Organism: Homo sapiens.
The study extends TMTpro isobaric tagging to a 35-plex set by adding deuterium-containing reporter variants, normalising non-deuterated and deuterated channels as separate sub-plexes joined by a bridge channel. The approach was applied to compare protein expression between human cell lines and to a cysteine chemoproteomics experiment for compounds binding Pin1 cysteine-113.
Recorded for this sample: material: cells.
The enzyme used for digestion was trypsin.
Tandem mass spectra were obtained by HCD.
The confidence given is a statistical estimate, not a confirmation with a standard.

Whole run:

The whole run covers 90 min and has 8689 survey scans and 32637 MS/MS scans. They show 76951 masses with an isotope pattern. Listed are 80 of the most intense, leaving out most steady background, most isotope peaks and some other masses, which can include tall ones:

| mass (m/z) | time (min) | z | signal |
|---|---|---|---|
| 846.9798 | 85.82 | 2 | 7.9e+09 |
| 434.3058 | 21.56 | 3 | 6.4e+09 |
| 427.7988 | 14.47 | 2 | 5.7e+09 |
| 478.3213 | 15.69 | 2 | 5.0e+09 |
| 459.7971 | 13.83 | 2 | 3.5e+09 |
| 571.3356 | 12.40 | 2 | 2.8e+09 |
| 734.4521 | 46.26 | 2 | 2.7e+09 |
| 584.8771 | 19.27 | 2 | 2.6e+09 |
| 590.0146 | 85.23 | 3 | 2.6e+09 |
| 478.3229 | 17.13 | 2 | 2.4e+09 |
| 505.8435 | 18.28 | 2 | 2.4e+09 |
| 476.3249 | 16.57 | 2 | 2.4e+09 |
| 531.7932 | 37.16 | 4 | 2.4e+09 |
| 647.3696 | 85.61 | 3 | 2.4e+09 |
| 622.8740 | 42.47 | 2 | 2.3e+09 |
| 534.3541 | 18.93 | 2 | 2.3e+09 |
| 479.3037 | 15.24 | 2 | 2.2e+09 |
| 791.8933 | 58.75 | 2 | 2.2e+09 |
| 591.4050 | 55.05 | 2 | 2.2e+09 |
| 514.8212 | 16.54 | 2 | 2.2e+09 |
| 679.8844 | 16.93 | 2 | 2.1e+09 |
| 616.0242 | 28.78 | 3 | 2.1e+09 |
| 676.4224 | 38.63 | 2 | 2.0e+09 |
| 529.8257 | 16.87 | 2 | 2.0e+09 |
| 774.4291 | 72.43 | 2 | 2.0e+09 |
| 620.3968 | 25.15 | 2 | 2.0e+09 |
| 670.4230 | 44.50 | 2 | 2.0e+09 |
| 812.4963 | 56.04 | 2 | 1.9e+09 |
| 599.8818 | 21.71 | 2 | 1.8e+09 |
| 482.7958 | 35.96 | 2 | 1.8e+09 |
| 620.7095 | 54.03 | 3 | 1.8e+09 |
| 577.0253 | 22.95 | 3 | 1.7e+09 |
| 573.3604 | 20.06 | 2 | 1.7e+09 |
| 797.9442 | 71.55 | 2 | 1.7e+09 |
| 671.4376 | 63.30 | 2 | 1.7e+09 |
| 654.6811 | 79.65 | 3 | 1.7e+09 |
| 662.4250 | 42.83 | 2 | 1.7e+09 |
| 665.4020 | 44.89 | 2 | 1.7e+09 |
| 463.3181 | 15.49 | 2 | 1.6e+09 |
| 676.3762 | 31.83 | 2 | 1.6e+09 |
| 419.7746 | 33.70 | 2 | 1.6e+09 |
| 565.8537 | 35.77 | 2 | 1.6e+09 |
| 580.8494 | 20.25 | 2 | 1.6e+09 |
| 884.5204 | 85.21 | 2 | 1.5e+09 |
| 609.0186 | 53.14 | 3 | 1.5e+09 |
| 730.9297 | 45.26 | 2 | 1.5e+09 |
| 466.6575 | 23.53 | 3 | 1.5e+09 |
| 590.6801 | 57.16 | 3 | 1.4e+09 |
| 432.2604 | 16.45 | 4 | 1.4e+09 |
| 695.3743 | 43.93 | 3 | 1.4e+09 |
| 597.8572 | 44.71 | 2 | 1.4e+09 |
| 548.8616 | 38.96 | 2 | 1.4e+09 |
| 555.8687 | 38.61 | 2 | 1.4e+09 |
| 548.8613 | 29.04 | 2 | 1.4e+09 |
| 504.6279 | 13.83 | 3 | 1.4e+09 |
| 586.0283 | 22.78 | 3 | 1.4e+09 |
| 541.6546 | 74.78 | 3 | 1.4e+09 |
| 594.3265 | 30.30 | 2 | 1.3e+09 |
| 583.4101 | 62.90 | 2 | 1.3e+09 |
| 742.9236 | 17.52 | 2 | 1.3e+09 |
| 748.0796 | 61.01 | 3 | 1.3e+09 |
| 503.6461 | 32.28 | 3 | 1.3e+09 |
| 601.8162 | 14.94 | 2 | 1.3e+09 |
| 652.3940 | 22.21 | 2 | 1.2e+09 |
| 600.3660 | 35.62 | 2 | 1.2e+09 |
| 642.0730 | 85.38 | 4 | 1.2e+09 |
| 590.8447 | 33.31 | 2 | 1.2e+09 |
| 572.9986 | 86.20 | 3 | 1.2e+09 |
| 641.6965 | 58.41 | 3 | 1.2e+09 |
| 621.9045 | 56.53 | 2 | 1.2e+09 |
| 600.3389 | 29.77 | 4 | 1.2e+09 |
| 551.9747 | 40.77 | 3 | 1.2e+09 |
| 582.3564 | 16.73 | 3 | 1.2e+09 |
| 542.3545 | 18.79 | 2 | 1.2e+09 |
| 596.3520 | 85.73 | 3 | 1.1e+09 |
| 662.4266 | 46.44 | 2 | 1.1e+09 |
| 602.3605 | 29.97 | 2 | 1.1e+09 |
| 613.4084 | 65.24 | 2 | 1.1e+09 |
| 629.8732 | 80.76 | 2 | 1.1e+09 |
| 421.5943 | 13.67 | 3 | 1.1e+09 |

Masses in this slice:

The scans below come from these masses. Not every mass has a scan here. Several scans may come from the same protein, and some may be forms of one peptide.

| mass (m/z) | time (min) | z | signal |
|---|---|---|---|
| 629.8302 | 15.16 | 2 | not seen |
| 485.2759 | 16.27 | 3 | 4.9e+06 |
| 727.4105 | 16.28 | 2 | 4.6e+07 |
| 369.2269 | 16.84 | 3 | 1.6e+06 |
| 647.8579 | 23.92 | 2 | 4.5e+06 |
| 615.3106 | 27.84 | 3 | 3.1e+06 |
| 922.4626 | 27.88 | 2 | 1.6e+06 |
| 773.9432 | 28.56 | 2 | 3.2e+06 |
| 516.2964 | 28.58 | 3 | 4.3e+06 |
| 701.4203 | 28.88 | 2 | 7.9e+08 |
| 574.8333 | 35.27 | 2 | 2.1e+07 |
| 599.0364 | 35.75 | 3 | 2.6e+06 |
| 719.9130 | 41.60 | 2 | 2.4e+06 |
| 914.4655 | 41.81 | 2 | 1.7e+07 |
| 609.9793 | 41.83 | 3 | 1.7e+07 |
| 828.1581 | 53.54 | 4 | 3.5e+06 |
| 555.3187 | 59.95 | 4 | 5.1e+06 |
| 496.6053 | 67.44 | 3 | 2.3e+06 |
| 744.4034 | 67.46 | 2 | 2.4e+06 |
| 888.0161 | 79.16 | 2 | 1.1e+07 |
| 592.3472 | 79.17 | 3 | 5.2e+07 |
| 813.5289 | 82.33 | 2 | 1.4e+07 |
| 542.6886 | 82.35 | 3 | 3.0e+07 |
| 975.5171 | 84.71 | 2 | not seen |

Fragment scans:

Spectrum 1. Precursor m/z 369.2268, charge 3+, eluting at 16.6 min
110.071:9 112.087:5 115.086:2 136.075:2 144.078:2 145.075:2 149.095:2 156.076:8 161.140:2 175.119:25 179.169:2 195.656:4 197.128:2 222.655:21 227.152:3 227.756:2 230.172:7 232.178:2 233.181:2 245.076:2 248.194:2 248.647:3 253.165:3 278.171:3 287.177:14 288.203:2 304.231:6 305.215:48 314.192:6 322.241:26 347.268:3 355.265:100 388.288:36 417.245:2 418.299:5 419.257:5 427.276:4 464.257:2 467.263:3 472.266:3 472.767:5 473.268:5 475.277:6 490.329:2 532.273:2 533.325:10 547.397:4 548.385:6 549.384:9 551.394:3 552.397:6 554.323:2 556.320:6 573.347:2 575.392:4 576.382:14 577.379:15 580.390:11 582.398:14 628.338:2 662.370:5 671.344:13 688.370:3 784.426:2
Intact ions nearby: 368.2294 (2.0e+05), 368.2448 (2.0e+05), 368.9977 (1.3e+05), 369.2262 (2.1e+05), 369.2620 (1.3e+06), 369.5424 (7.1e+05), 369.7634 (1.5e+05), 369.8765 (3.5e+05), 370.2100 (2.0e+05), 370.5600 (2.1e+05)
Candidates: unknown

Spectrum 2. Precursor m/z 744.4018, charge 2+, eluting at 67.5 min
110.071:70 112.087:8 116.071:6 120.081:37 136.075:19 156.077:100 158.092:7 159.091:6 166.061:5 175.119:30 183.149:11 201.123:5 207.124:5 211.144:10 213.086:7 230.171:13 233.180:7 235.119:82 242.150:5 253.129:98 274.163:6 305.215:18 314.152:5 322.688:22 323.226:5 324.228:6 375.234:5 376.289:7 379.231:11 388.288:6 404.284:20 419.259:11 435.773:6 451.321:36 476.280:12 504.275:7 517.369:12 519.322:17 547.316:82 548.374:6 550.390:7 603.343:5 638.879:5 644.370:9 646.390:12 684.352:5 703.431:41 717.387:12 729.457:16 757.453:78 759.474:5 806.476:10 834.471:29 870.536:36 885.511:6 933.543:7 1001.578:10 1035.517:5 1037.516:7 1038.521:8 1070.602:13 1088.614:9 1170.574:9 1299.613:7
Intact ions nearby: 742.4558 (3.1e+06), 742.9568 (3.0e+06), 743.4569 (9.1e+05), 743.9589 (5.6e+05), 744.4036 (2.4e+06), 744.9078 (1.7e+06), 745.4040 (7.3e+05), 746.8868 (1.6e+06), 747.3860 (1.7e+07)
Candidates:
  [+304.2071]-NGAPIIMSFPH, 99%
From: Lysosome membrane protein 2 (SCARB2, Q14108)
Fragment annotation: [(110.071, "imm. H"), (120.081, "imm. F"), (156.077, "y1"), (183.149, "int. PI-28"), (211.144, "int. PI"), (235.119, "y2-18"), (253.129, "y2"), (305.215, "cleaved tag"), (324.228, "int. PII"), (419.259, "b1"), (476.280, "b2"), (519.322, "a3"), (547.316, "b3"), (644.370, "b4"), (729.457, "a5"), (757.453, "b5"), (870.536, "b6"), (1001.578, "b7"), (1070.602, "b8-18"), (1088.614, "b8")]

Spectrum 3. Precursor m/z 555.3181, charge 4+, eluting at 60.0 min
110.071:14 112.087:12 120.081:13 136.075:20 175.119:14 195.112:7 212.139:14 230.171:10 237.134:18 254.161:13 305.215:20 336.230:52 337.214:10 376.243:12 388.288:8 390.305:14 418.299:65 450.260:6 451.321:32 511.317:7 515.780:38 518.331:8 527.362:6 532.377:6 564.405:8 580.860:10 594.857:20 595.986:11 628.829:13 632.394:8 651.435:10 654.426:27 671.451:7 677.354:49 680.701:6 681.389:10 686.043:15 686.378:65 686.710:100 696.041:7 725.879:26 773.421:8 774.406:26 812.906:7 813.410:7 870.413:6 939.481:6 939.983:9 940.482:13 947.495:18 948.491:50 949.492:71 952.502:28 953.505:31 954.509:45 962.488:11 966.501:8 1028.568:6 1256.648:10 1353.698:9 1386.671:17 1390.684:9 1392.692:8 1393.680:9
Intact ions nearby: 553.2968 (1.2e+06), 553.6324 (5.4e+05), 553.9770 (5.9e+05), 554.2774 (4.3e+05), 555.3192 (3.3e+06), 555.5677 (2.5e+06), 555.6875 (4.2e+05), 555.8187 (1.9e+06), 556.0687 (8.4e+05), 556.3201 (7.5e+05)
Candidates:
  [+304.2071]-LPRPPPPEMPESLK[+304.2071] and a sodium ion in place of a proton (+21.982 Da), position not fixed by the fragments, 90%
From: Solute carrier family 25 member 3 (SLC25A3, Q00325)
Fragment annotation: [(112.087, "imm. R-17"), (305.215, "cleaved tag"), (336.230, "b3^2"), (376.243, "b4-17^2"), (390.305, "a1"), (418.299, "b1"), (450.260, "y5^2"), (451.321, "y1"), (515.780, "y6^2"), (564.405, "y2"), (594.857, "b8^2"), (628.829, "y8^2"), (651.435, "y3"), (654.426, "b3-17"), (671.451, "b3"), (677.354, "y9^2"), (725.879, "y10^2"), (774.406, "y11^2"), (1256.648, "y8"), (1353.698, "y9")]

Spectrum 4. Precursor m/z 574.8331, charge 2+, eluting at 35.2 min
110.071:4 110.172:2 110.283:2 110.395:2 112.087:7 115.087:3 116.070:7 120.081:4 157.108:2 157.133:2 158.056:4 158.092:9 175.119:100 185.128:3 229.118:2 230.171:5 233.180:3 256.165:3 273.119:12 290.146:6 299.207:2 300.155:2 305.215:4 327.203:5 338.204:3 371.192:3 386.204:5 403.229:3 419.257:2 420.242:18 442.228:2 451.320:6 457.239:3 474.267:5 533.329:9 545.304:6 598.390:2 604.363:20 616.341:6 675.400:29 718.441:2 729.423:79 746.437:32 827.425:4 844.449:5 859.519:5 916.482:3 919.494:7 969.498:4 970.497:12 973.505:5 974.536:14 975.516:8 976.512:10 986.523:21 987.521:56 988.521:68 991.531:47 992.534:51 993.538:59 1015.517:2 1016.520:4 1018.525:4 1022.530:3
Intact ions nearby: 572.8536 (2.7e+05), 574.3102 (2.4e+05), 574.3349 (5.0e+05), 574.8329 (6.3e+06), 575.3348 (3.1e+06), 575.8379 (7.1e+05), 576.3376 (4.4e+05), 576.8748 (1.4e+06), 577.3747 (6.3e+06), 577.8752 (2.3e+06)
Candidates:
  [+304.2071]-DLAAAIDR, 99%
From: Probable arginine--tRNA ligase, mitochondrial (RARS2, Q5T160)
Fragment annotation: [(112.087, "imm. R-17"), (157.108, "y1-18"), (157.133, "int. LA-28"), (158.092, "y1-17"), (175.119, "y1"), (185.128, "int. LA"), (229.118, "int. ID"), (256.165, "int. LAA"), (273.119, "y2-17"), (290.146, "y2"), (300.155, "int. AID"), (305.215, "cleaved tag"), (327.203, "int. LAAA"), (371.192, "int. AAID"), (386.204, "y3-17"), (403.229, "y3"), (420.242, "b1"), (457.239, "y4-17"), (474.267, "y4"), (533.329, "b2"), (545.304, "y5"), (604.363, "b3"), (616.341, "y6"), (675.400, "b4"), (718.441, "a5"), (729.423, "y7"), (746.437, "b5"), (859.519, "b6")]

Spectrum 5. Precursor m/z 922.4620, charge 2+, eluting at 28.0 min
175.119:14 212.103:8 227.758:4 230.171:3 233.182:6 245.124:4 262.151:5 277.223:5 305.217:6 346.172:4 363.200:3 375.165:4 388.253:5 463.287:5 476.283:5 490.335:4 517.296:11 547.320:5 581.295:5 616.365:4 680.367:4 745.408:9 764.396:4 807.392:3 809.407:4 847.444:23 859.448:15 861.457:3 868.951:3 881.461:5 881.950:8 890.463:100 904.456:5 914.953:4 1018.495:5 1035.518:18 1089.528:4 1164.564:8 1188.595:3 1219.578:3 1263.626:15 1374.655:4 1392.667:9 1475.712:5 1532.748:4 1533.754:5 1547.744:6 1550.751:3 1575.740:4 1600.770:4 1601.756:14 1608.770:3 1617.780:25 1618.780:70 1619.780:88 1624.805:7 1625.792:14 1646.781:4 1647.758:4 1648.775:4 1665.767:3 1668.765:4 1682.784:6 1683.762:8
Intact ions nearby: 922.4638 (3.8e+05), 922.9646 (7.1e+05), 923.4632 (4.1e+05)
Candidates:
  [+304.2071]-M[+15.9949]EVENPNYALTSR, 99%
From: Protein ITPRID2 (ITPRID2, P28290)
Fragment annotation: [(175.119, "y1"), (245.124, "y2-17"), (262.151, "y2"), (305.217, "cleaved tag"), (346.172, "y3-17"), (363.200, "y3"), (476.283, "y4"), (517.296, "b2-64"), (547.320, "y5"), (581.295, "b2"), (616.365, "b3-64"), (680.367, "b3"), (745.408, "b4-64"), (807.392, "y7-17"), (809.407, "b4"), (859.448, "b5-64"), (890.463, "precursor-64^2"), (904.456, "y8-17"), (1018.495, "y9-17"), (1035.518, "y9"), (1164.564, "y10"), (1263.626, "y11"), (1374.655, "y12-18"), (1392.667, "y12")]

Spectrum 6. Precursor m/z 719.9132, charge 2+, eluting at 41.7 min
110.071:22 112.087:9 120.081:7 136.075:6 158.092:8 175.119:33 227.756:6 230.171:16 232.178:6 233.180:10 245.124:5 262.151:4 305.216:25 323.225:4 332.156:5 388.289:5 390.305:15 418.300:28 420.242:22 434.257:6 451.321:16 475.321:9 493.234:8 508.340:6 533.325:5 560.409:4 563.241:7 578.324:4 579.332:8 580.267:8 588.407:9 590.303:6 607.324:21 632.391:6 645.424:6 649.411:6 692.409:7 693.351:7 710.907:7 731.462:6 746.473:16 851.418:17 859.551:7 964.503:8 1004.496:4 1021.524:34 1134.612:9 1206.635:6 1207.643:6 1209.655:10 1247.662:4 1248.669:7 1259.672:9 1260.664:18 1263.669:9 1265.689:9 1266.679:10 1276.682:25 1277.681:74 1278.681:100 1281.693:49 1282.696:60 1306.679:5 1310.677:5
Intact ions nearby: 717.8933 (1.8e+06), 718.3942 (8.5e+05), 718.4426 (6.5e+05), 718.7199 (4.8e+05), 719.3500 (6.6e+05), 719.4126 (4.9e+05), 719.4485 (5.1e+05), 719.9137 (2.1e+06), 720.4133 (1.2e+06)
Candidates:
  [+304.2071]-LGLGTISGSSSR, 99%
From: Myotubularin-related protein 13 (SBF2, Q86WG5)
Fragment annotation: [(112.087, "imm. R-17"), (158.092, "y1-17"), (175.119, "y1"), (245.124, "y2-17"), (262.151, "y2"), (305.216, "cleaved tag"), (332.156, "y3-17"), (390.305, "a1"), (418.300, "b1"), (475.321, "b2"), (493.234, "y5"), (560.409, "a3"), (563.241, "y6-17"), (580.267, "y6"), (588.407, "b3"), (645.424, "b4"), (693.351, "y7"), (710.907, "precursor-18^2"), (746.473, "b5"), (851.418, "y9"), (859.551, "b6"), (964.503, "y10"), (1004.496, "y11-17"), (1021.524, "y11")]

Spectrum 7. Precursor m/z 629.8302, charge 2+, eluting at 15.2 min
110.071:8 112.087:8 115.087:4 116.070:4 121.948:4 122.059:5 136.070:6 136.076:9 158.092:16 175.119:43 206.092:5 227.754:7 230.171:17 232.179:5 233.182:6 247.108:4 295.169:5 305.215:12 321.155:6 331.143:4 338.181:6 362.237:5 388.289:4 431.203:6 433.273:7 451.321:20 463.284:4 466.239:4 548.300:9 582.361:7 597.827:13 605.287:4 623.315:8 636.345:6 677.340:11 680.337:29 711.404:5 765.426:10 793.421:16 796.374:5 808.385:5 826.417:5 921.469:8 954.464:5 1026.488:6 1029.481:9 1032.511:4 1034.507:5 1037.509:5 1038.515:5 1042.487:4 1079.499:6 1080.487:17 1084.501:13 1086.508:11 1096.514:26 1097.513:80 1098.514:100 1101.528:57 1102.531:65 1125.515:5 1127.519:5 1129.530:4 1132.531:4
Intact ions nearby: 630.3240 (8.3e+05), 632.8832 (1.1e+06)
Candidates:
  [+304.2071]-GTC[+57.0215]GIQYR, 99%
From: DNA-directed RNA polymerase II subunit RPB2 (POLR2B, P30876)
Fragment annotation: [(112.087, "imm. R-17"), (136.076, "imm. Y"), (158.092, "y1-17"), (175.119, "y1"), (305.215, "cleaved tag"), (321.155, "y2-17"), (331.143, "int. C[+57.0215]GI"), (338.181, "y2"), (362.237, "b1"), (463.284, "b2"), (466.239, "y3"), (623.315, "b3"), (636.345, "y5"), (680.337, "b4"), (765.426, "a5"), (793.421, "b5"), (796.374, "y6"), (921.469, "b6")]

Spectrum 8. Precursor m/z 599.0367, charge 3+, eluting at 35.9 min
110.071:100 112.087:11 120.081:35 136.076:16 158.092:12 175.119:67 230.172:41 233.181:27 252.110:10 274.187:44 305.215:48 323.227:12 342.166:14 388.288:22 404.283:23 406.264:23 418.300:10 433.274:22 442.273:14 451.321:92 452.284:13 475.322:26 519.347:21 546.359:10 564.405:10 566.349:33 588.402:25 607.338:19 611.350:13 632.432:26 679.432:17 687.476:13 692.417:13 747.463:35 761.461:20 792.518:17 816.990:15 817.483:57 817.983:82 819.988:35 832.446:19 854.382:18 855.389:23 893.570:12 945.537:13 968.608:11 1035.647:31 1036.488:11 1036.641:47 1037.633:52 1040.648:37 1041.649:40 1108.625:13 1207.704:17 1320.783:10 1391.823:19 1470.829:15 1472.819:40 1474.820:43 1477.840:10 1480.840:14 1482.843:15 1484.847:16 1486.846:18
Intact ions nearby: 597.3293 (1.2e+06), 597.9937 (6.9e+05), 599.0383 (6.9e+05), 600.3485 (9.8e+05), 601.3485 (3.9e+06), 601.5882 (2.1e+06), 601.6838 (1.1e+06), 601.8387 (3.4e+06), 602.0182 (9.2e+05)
Candidates:
  [+304.2071]-VAIVSEK[+304.2071]GEVR, 99%
From: Kinesin-like protein KIF1B (KIF1B, O60333)
Fragment annotation: [(112.087, "imm. R-17"), (158.092, "y1-17"), (175.119, "y1"), (274.187, "y2"), (305.215, "cleaved tag"), (404.283, "b1"), (475.322, "b2"), (588.402, "b3"), (687.476, "b4"), (761.461, "b9^2"), (1108.625, "y7"), (1207.704, "y8"), (1320.783, "y9"), (1391.823, "y10")]

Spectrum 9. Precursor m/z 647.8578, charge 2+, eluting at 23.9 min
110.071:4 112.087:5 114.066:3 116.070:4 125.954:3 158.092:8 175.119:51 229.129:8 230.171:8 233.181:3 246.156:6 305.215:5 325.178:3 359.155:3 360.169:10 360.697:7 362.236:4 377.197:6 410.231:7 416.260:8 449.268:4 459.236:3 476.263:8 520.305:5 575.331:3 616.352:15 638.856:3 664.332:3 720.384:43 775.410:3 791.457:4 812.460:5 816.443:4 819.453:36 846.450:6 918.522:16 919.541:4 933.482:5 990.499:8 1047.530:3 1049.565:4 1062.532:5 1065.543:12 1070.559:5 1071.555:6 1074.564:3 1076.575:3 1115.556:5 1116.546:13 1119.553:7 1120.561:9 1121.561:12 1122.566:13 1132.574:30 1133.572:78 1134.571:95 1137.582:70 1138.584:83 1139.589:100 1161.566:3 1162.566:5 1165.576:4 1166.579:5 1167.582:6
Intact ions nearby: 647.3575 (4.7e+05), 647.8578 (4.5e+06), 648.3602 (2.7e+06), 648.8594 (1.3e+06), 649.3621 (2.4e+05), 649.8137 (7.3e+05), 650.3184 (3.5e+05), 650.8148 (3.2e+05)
Candidates:
  [+304.2071]-GSAEAVVMAR, 99%
From: NEDD4-binding protein 1 (N4BP1, O75113)
Fragment annotation: [(112.087, "imm. R-17"), (158.092, "y1-17"), (175.119, "y1"), (229.129, "y2-17"), (246.156, "y2"), (305.215, "cleaved tag"), (359.155, "int. SAEA"), (360.169, "y3-17"), (362.236, "b1"), (377.197, "y3"), (449.268, "b2"), (459.236, "y4-17"), (476.263, "y4"), (520.305, "b3"), (575.331, "y5"), (638.856, "precursor-18^2"), (720.384, "b5"), (775.410, "y7"), (791.457, "a6"), (819.453, "b6"), (846.450, "y8"), (918.522, "b7"), (933.482, "y9"), (1049.565, "b8")]

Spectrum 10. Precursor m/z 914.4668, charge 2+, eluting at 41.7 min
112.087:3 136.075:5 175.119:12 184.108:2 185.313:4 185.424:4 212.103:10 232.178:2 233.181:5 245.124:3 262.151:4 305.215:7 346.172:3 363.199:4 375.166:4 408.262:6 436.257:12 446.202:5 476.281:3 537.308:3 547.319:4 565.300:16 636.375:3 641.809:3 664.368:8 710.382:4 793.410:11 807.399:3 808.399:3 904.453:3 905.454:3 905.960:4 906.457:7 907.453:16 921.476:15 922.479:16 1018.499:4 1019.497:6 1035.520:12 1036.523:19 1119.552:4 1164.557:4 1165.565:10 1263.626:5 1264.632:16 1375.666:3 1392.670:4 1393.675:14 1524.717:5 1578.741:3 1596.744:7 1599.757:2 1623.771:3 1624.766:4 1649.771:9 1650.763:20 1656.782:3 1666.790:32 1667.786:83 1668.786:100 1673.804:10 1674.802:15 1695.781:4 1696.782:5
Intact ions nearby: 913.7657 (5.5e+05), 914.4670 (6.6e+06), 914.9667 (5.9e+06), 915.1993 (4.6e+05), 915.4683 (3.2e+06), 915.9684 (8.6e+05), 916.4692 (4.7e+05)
Compared with scan 5, this peptide measures about 15.99 Da lighter. The peaks in common include scan 5's y2, y3, y4, y5, y9, y10, y11 and y12. Moved by the same mass: that scan's b2 to 565.300, b3 to 664.368, b4 to 793.410.
Candidates:
  [+304.2071]-MEVENPNYALTSR, 99%
From: Protein ITPRID2 (ITPRID2, P28290)
Fragment annotation: [(112.087, "imm. R-17"), (136.075, "imm. Y"), (175.119, "y1"), (245.124, "y2-17"), (262.151, "y2"), (305.215, "cleaved tag"), (346.172, "y3-17"), (363.199, "y3"), (375.166, "int. PNY"), (408.262, "a1"), (436.257, "b1"), (446.202, "int. PNYA"), (476.281, "y4"), (537.308, "a2"), (547.319, "y5"), (565.300, "b2"), (636.375, "a3"), (664.368, "b3"), (710.382, "y6"), (793.410, "b4"), (807.399, "y7-17"), (904.453, "y8-17"), (905.454, "precursor-18^2"), (905.960, "precursor-17^2"), (906.457, "precursor-17^2 iso1"), (907.453, "b5"), (921.476, "y8"), (922.479, "y8 iso1"), (1018.499, "y9-17"), (1035.520, "y9"), (1164.557, "y10"), (1263.626, "y11"), (1392.670, "y12")]

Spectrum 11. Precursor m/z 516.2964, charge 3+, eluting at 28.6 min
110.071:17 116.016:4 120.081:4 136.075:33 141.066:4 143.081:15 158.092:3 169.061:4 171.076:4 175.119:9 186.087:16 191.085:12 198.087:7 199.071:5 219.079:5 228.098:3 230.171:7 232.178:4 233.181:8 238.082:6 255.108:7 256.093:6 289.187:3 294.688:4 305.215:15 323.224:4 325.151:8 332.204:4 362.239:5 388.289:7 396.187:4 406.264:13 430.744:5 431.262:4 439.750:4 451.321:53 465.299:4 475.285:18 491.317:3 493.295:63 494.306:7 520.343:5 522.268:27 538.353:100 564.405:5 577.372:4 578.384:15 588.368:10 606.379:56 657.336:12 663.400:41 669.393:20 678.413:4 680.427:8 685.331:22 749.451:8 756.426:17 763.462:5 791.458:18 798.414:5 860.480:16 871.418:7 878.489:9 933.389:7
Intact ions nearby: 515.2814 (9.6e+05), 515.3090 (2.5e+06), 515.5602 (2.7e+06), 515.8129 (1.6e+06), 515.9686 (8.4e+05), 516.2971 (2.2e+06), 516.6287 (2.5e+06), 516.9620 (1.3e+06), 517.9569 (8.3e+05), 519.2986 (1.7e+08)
Candidates:
  [+304.2071]-TSLGQSMSK[+304.2071], 99%
From: Kinesin-like protein KIF1B (KIF1B, O60333)
Fragment annotation: [(158.092, "int. GQ-28"), (186.087, "int. GQ"), (191.085, "int. SM-28"), (219.079, "int. SM"), (305.215, "cleaved tag"), (406.264, "b1"), (451.321, "y1"), (465.299, "a2"), (475.285, "b2-18"), (493.295, "b2"), (520.343, "y2-18"), (538.353, "y2"), (578.384, "a3"), (588.368, "b3-18"), (606.379, "b3"), (663.400, "b4"), (669.393, "y3"), (756.426, "y4"), (763.462, "a5"), (791.458, "b5"), (860.480, "b6-18"), (878.489, "b6")]

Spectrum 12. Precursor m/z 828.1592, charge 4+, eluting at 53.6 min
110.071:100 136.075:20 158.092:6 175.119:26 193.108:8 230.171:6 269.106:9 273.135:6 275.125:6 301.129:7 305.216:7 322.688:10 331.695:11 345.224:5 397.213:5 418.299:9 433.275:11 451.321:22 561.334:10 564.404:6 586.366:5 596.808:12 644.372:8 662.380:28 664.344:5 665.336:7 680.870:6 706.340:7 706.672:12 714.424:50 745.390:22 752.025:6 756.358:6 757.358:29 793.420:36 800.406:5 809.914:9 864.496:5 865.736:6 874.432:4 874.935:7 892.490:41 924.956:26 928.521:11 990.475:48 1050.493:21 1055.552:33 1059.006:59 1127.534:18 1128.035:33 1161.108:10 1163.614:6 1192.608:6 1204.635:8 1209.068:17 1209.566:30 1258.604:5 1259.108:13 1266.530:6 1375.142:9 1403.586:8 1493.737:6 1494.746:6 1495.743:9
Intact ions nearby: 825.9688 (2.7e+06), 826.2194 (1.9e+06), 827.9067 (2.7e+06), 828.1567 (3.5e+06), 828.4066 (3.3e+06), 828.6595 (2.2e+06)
Candidates:
  [+304.2071]-QQTMVYHHMTEEERFEVDQLQGLR via the M+1 peak, 99%
From: Protein ITPRID2 (ITPRID2, P28290)
Fragment annotation: [(110.071, "imm. H"), (136.075, "imm. Y"), (158.092, "y1-17"), (175.119, "y1"), (269.106, "int. HM"), (273.135, "int. YH-28"), (275.125, "int. HH"), (301.129, "int. YH"), (305.216, "cleaved tag"), (345.224, "y3"), (433.275, "b1"), (561.334, "b2"), (586.366, "y5"), (596.808, "b7^2"), (644.372, "b3-18"), (662.380, "b3"), (665.336, "b8^2"), (680.870, "y11^2"), (706.340, "y17^3"), (706.672, "y17^3 iso1"), (714.424, "y6"), (745.390, "y12^2"), (752.025, "y18^3"), (793.420, "b4"), (809.914, "y13^2"), (864.496, "a5"), (865.736, "b18^3"), (874.432, "y14^2"), (874.935, "y14^2 iso1"), (892.490, "b5"), (924.956, "y15^2"), (928.521, "y8"), (990.475, "y16^2"), (1050.493, "y17-17^2"), (1055.552, "b6"), (1059.006, "y17^2"), (1127.534, "y18^2"), (1128.035, "y18^2 iso1"), (1192.608, "b7"), (1204.635, "y10"), (1209.068, "y19^2"), (1209.566, "y19^2 iso1"), (1258.604, "y20^2"), (1259.108, "y20^2 iso1")]

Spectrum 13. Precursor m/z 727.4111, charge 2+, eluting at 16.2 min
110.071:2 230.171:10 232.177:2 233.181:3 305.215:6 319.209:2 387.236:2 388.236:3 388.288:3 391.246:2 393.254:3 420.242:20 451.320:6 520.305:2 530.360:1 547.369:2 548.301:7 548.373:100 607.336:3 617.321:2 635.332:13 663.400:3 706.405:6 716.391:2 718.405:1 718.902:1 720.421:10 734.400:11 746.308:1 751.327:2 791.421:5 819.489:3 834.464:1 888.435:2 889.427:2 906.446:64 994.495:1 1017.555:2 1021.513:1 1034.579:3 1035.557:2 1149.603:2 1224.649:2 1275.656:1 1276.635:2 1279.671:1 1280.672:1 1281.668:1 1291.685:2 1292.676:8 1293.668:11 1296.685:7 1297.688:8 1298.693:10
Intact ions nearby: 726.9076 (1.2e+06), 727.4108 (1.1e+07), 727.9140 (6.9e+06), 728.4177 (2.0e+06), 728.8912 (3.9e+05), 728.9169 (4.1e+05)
Candidates:
  [+304.2071]-DQSVGDPK[+304.2071], 99%
From: Lysosome membrane protein 2 (SCARB2, Q14108)
Fragment annotation: [(305.215, "cleaved tag"), (420.242, "b1"), (451.320, "y1"), (520.305, "a2"), (530.360, "y2-18"), (548.301, "b2"), (548.373, "y2"), (607.336, "a3"), (617.321, "b3-18"), (635.332, "b3"), (663.400, "y3"), (706.405, "a4"), (716.391, "b4-18"), (718.405, "precursor-18^2"), (718.902, "precursor-17^2"), (720.421, "y4"), (734.400, "b4"), (791.421, "b5"), (819.489, "y5"), (888.435, "b6-18"), (889.427, "b6-17"), (906.446, "b6"), (1017.555, "y7-17"), (1034.579, "y7")]

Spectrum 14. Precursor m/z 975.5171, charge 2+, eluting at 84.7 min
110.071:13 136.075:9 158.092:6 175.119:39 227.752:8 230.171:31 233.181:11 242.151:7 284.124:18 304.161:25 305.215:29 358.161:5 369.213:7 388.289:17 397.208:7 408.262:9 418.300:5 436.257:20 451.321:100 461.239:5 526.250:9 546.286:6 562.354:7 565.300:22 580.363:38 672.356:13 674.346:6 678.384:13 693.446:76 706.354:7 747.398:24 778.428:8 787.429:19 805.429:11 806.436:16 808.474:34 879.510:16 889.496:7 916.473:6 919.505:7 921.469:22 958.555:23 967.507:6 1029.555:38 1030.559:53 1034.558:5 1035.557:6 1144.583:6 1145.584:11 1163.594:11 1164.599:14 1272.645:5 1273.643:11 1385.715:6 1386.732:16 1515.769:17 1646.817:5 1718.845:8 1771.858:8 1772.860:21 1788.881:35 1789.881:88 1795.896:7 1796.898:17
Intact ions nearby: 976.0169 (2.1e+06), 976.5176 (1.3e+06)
Candidates:
  [+304.2071]-MELQDLELQLEER, 99%
From: Protein ITPRID2 (ITPRID2, P28290)
Fragment annotation: [(158.092, "y1-17"), (175.119, "y1"), (304.161, "y2"), (305.215, "cleaved tag"), (358.161, "int. DLE"), (408.262, "a1"), (436.257, "b1"), (546.286, "y4"), (565.300, "b2"), (674.346, "y5"), (678.384, "b3"), (787.429, "y6"), (806.436, "b4"), (916.473, "y7"), (921.469, "b5"), (1029.555, "y8"), (1034.558, "b6"), (1144.583, "y9"), (1145.584, "b7-18"), (1163.594, "b7"), (1164.599, "b7 iso1"), (1272.645, "y10"), (1385.715, "y11"), (1386.732, "b9-18")]

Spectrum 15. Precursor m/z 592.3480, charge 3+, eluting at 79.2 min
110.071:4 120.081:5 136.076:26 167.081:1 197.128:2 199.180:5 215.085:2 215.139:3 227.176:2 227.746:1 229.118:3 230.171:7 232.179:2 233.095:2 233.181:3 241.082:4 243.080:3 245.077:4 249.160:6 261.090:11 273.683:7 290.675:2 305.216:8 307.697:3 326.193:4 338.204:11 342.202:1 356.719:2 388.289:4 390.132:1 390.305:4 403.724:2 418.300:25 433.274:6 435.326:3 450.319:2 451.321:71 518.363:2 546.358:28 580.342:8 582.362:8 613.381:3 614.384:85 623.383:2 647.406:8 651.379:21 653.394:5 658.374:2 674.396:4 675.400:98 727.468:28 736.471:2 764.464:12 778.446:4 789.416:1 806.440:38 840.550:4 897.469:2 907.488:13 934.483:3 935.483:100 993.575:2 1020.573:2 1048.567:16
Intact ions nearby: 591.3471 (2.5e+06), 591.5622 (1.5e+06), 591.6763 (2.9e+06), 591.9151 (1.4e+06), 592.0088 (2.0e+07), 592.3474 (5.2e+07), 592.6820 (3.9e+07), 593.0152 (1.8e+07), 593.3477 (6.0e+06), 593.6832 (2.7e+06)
Candidates:
  [+304.2071]-LQEMEILYK[+304.2071], 99%
From: Kinesin-like protein KIF1B (KIF1B, O60333)
Fragment annotation: [(136.076, "imm. Y"), (199.180, "int. IL-28"), (227.176, "int. IL"), (233.095, "int. EM-28"), (243.080, "int. EM-18"), (261.090, "int. EM"), (305.216, "cleaved tag"), (307.697, "y2^2"), (390.132, "int. EME"), (390.305, "a1"), (418.300, "b1"), (451.321, "y1"), (518.363, "a2"), (546.358, "b2"), (614.384, "y2"), (647.406, "a3"), (658.374, "b3-17"), (675.400, "b3"), (727.468, "y3"), (778.446, "a4"), (789.416, "b4-17"), (806.440, "b4"), (840.550, "y4"), (907.488, "a5"), (935.483, "b5"), (1020.573, "a6"), (1048.567, "b6")]

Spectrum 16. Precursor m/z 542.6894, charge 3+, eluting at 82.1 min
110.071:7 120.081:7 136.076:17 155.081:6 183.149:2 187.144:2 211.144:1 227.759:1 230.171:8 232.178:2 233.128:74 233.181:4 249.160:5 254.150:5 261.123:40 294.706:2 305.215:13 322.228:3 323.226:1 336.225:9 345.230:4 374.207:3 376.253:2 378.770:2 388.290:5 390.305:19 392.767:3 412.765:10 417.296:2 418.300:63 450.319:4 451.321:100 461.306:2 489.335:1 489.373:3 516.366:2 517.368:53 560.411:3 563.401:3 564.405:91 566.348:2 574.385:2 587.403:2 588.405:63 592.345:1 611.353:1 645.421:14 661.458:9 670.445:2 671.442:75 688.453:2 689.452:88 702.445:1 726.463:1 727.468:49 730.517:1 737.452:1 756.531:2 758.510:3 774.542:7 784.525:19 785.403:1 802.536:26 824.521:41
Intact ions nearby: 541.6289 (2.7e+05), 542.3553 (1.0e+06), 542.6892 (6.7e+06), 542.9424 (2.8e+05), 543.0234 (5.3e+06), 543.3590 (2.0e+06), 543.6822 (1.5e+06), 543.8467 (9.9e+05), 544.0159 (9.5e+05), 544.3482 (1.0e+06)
Candidates:
  [+304.2071]-IVATLPYIK[+304.2071], 99%
From: DNA-directed RNA polymerase II subunit RPB2 (POLR2B, P30876)
Fragment annotation: [(136.076, "imm. Y"), (183.149, "int. LP-28"), (211.144, "int. LP"), (233.128, "int. PY-28"), (261.123, "int. PY"), (305.215, "cleaved tag"), (374.207, "int. LPY"), (390.305, "a1"), (412.765, "y4^2"), (418.300, "b1"), (451.321, "y1"), (489.373, "a2"), (517.368, "b2"), (560.411, "a3"), (564.405, "y2"), (588.405, "b3"), (661.458, "a4"), (671.442, "b4-18"), (689.452, "b4"), (727.468, "y3"), (774.542, "a5"), (784.525, "b5-18"), (802.536, "b5"), (824.521, "y4")]

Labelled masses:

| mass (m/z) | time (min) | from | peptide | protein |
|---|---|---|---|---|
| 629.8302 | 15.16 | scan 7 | [+304.2071]-GTC[+57.0215]GIQYR | POLR2B |
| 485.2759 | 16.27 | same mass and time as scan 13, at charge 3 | [+304.2071]-DQSVGDPK[+304.2071] | SCARB2 |
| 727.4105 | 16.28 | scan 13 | [+304.2071]-DQSVGDPK[+304.2071] | SCARB2 |
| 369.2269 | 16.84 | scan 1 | not assigned | - |
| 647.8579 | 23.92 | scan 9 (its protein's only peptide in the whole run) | [+304.2071]-GSAEAVVMAR | N4BP1 (rests on one peptide) |
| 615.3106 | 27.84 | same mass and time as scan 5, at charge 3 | [+304.2071]-M[+15.9949]EVENPNYALTSR | ITPRID2 |
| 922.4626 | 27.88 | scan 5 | [+304.2071]-M[+15.9949]EVENPNYALTSR | ITPRID2 |
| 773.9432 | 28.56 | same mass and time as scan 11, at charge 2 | [+304.2071]-TSLGQSMSK[+304.2071] | KIF1B |
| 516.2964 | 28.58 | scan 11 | [+304.2071]-TSLGQSMSK[+304.2071] | KIF1B |
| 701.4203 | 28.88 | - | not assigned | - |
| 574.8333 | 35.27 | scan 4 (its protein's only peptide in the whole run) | [+304.2071]-DLAAAIDR | RARS2 (rests on one peptide) |
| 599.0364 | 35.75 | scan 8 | [+304.2071]-VAIVSEK[+304.2071]GEVR | KIF1B |
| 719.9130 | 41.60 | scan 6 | [+304.2071]-LGLGTISGSSSR | SBF2 |
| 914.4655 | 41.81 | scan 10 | [+304.2071]-MEVENPNYALTSR | ITPRID2 |
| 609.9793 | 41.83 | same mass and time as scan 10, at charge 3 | [+304.2071]-MEVENPNYALTSR | ITPRID2 |
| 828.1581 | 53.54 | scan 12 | [+304.2071]-QQTMVYHHMTEEERFEVDQLQGLR via the M+1 peak | ITPRID2 |
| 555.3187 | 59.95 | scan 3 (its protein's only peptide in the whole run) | [+304.2071]-LPRPPPPEMPESLK[+304.2071] with a sodium ion in place of a proton (+21.982 Da) (unlocalised) | SLC25A3 (rests on one peptide) |
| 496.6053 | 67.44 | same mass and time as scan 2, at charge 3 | [+304.2071]-NGAPIIMSFPH | SCARB2 |
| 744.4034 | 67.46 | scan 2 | [+304.2071]-NGAPIIMSFPH | SCARB2 |
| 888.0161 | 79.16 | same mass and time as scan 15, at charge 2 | [+304.2071]-LQEMEILYK[+304.2071] | KIF1B |
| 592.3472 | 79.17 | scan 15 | [+304.2071]-LQEMEILYK[+304.2071] | KIF1B |
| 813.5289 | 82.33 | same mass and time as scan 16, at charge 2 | [+304.2071]-IVATLPYIK[+304.2071] | POLR2B |
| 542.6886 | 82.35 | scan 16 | [+304.2071]-IVATLPYIK[+304.2071] | POLR2B |
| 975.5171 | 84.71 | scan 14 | [+304.2071]-MELQDLELQLEER | ITPRID2 |

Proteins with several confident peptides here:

- Scans 2 and 13: 2 peptides of Lysosome membrane protein 2 (SCARB2, Q14108). These scans cover residues 122-129 and 331-341 of its 478 residues.
- Scans 5, 10, 12 and 14: 3 peptides of Protein ITPRID2 (ITPRID2, P28290). These scans cover residues 227-239, 985-1008 and 1013-1025 of its 1259 residues.
- Scans 7 and 16: 2 peptides of DNA-directed RNA polymerase II subunit RPB2 (POLR2B, P30876). These scans cover residues 256-264 and 943-950 of its 1174 residues.
- Scans 8, 11 and 15: 3 peptides of Kinesin-like protein KIF1B (KIF1B, O60333). These scans cover residues 682-690, 993-1003 and 1241-1249 of its 1816 residues.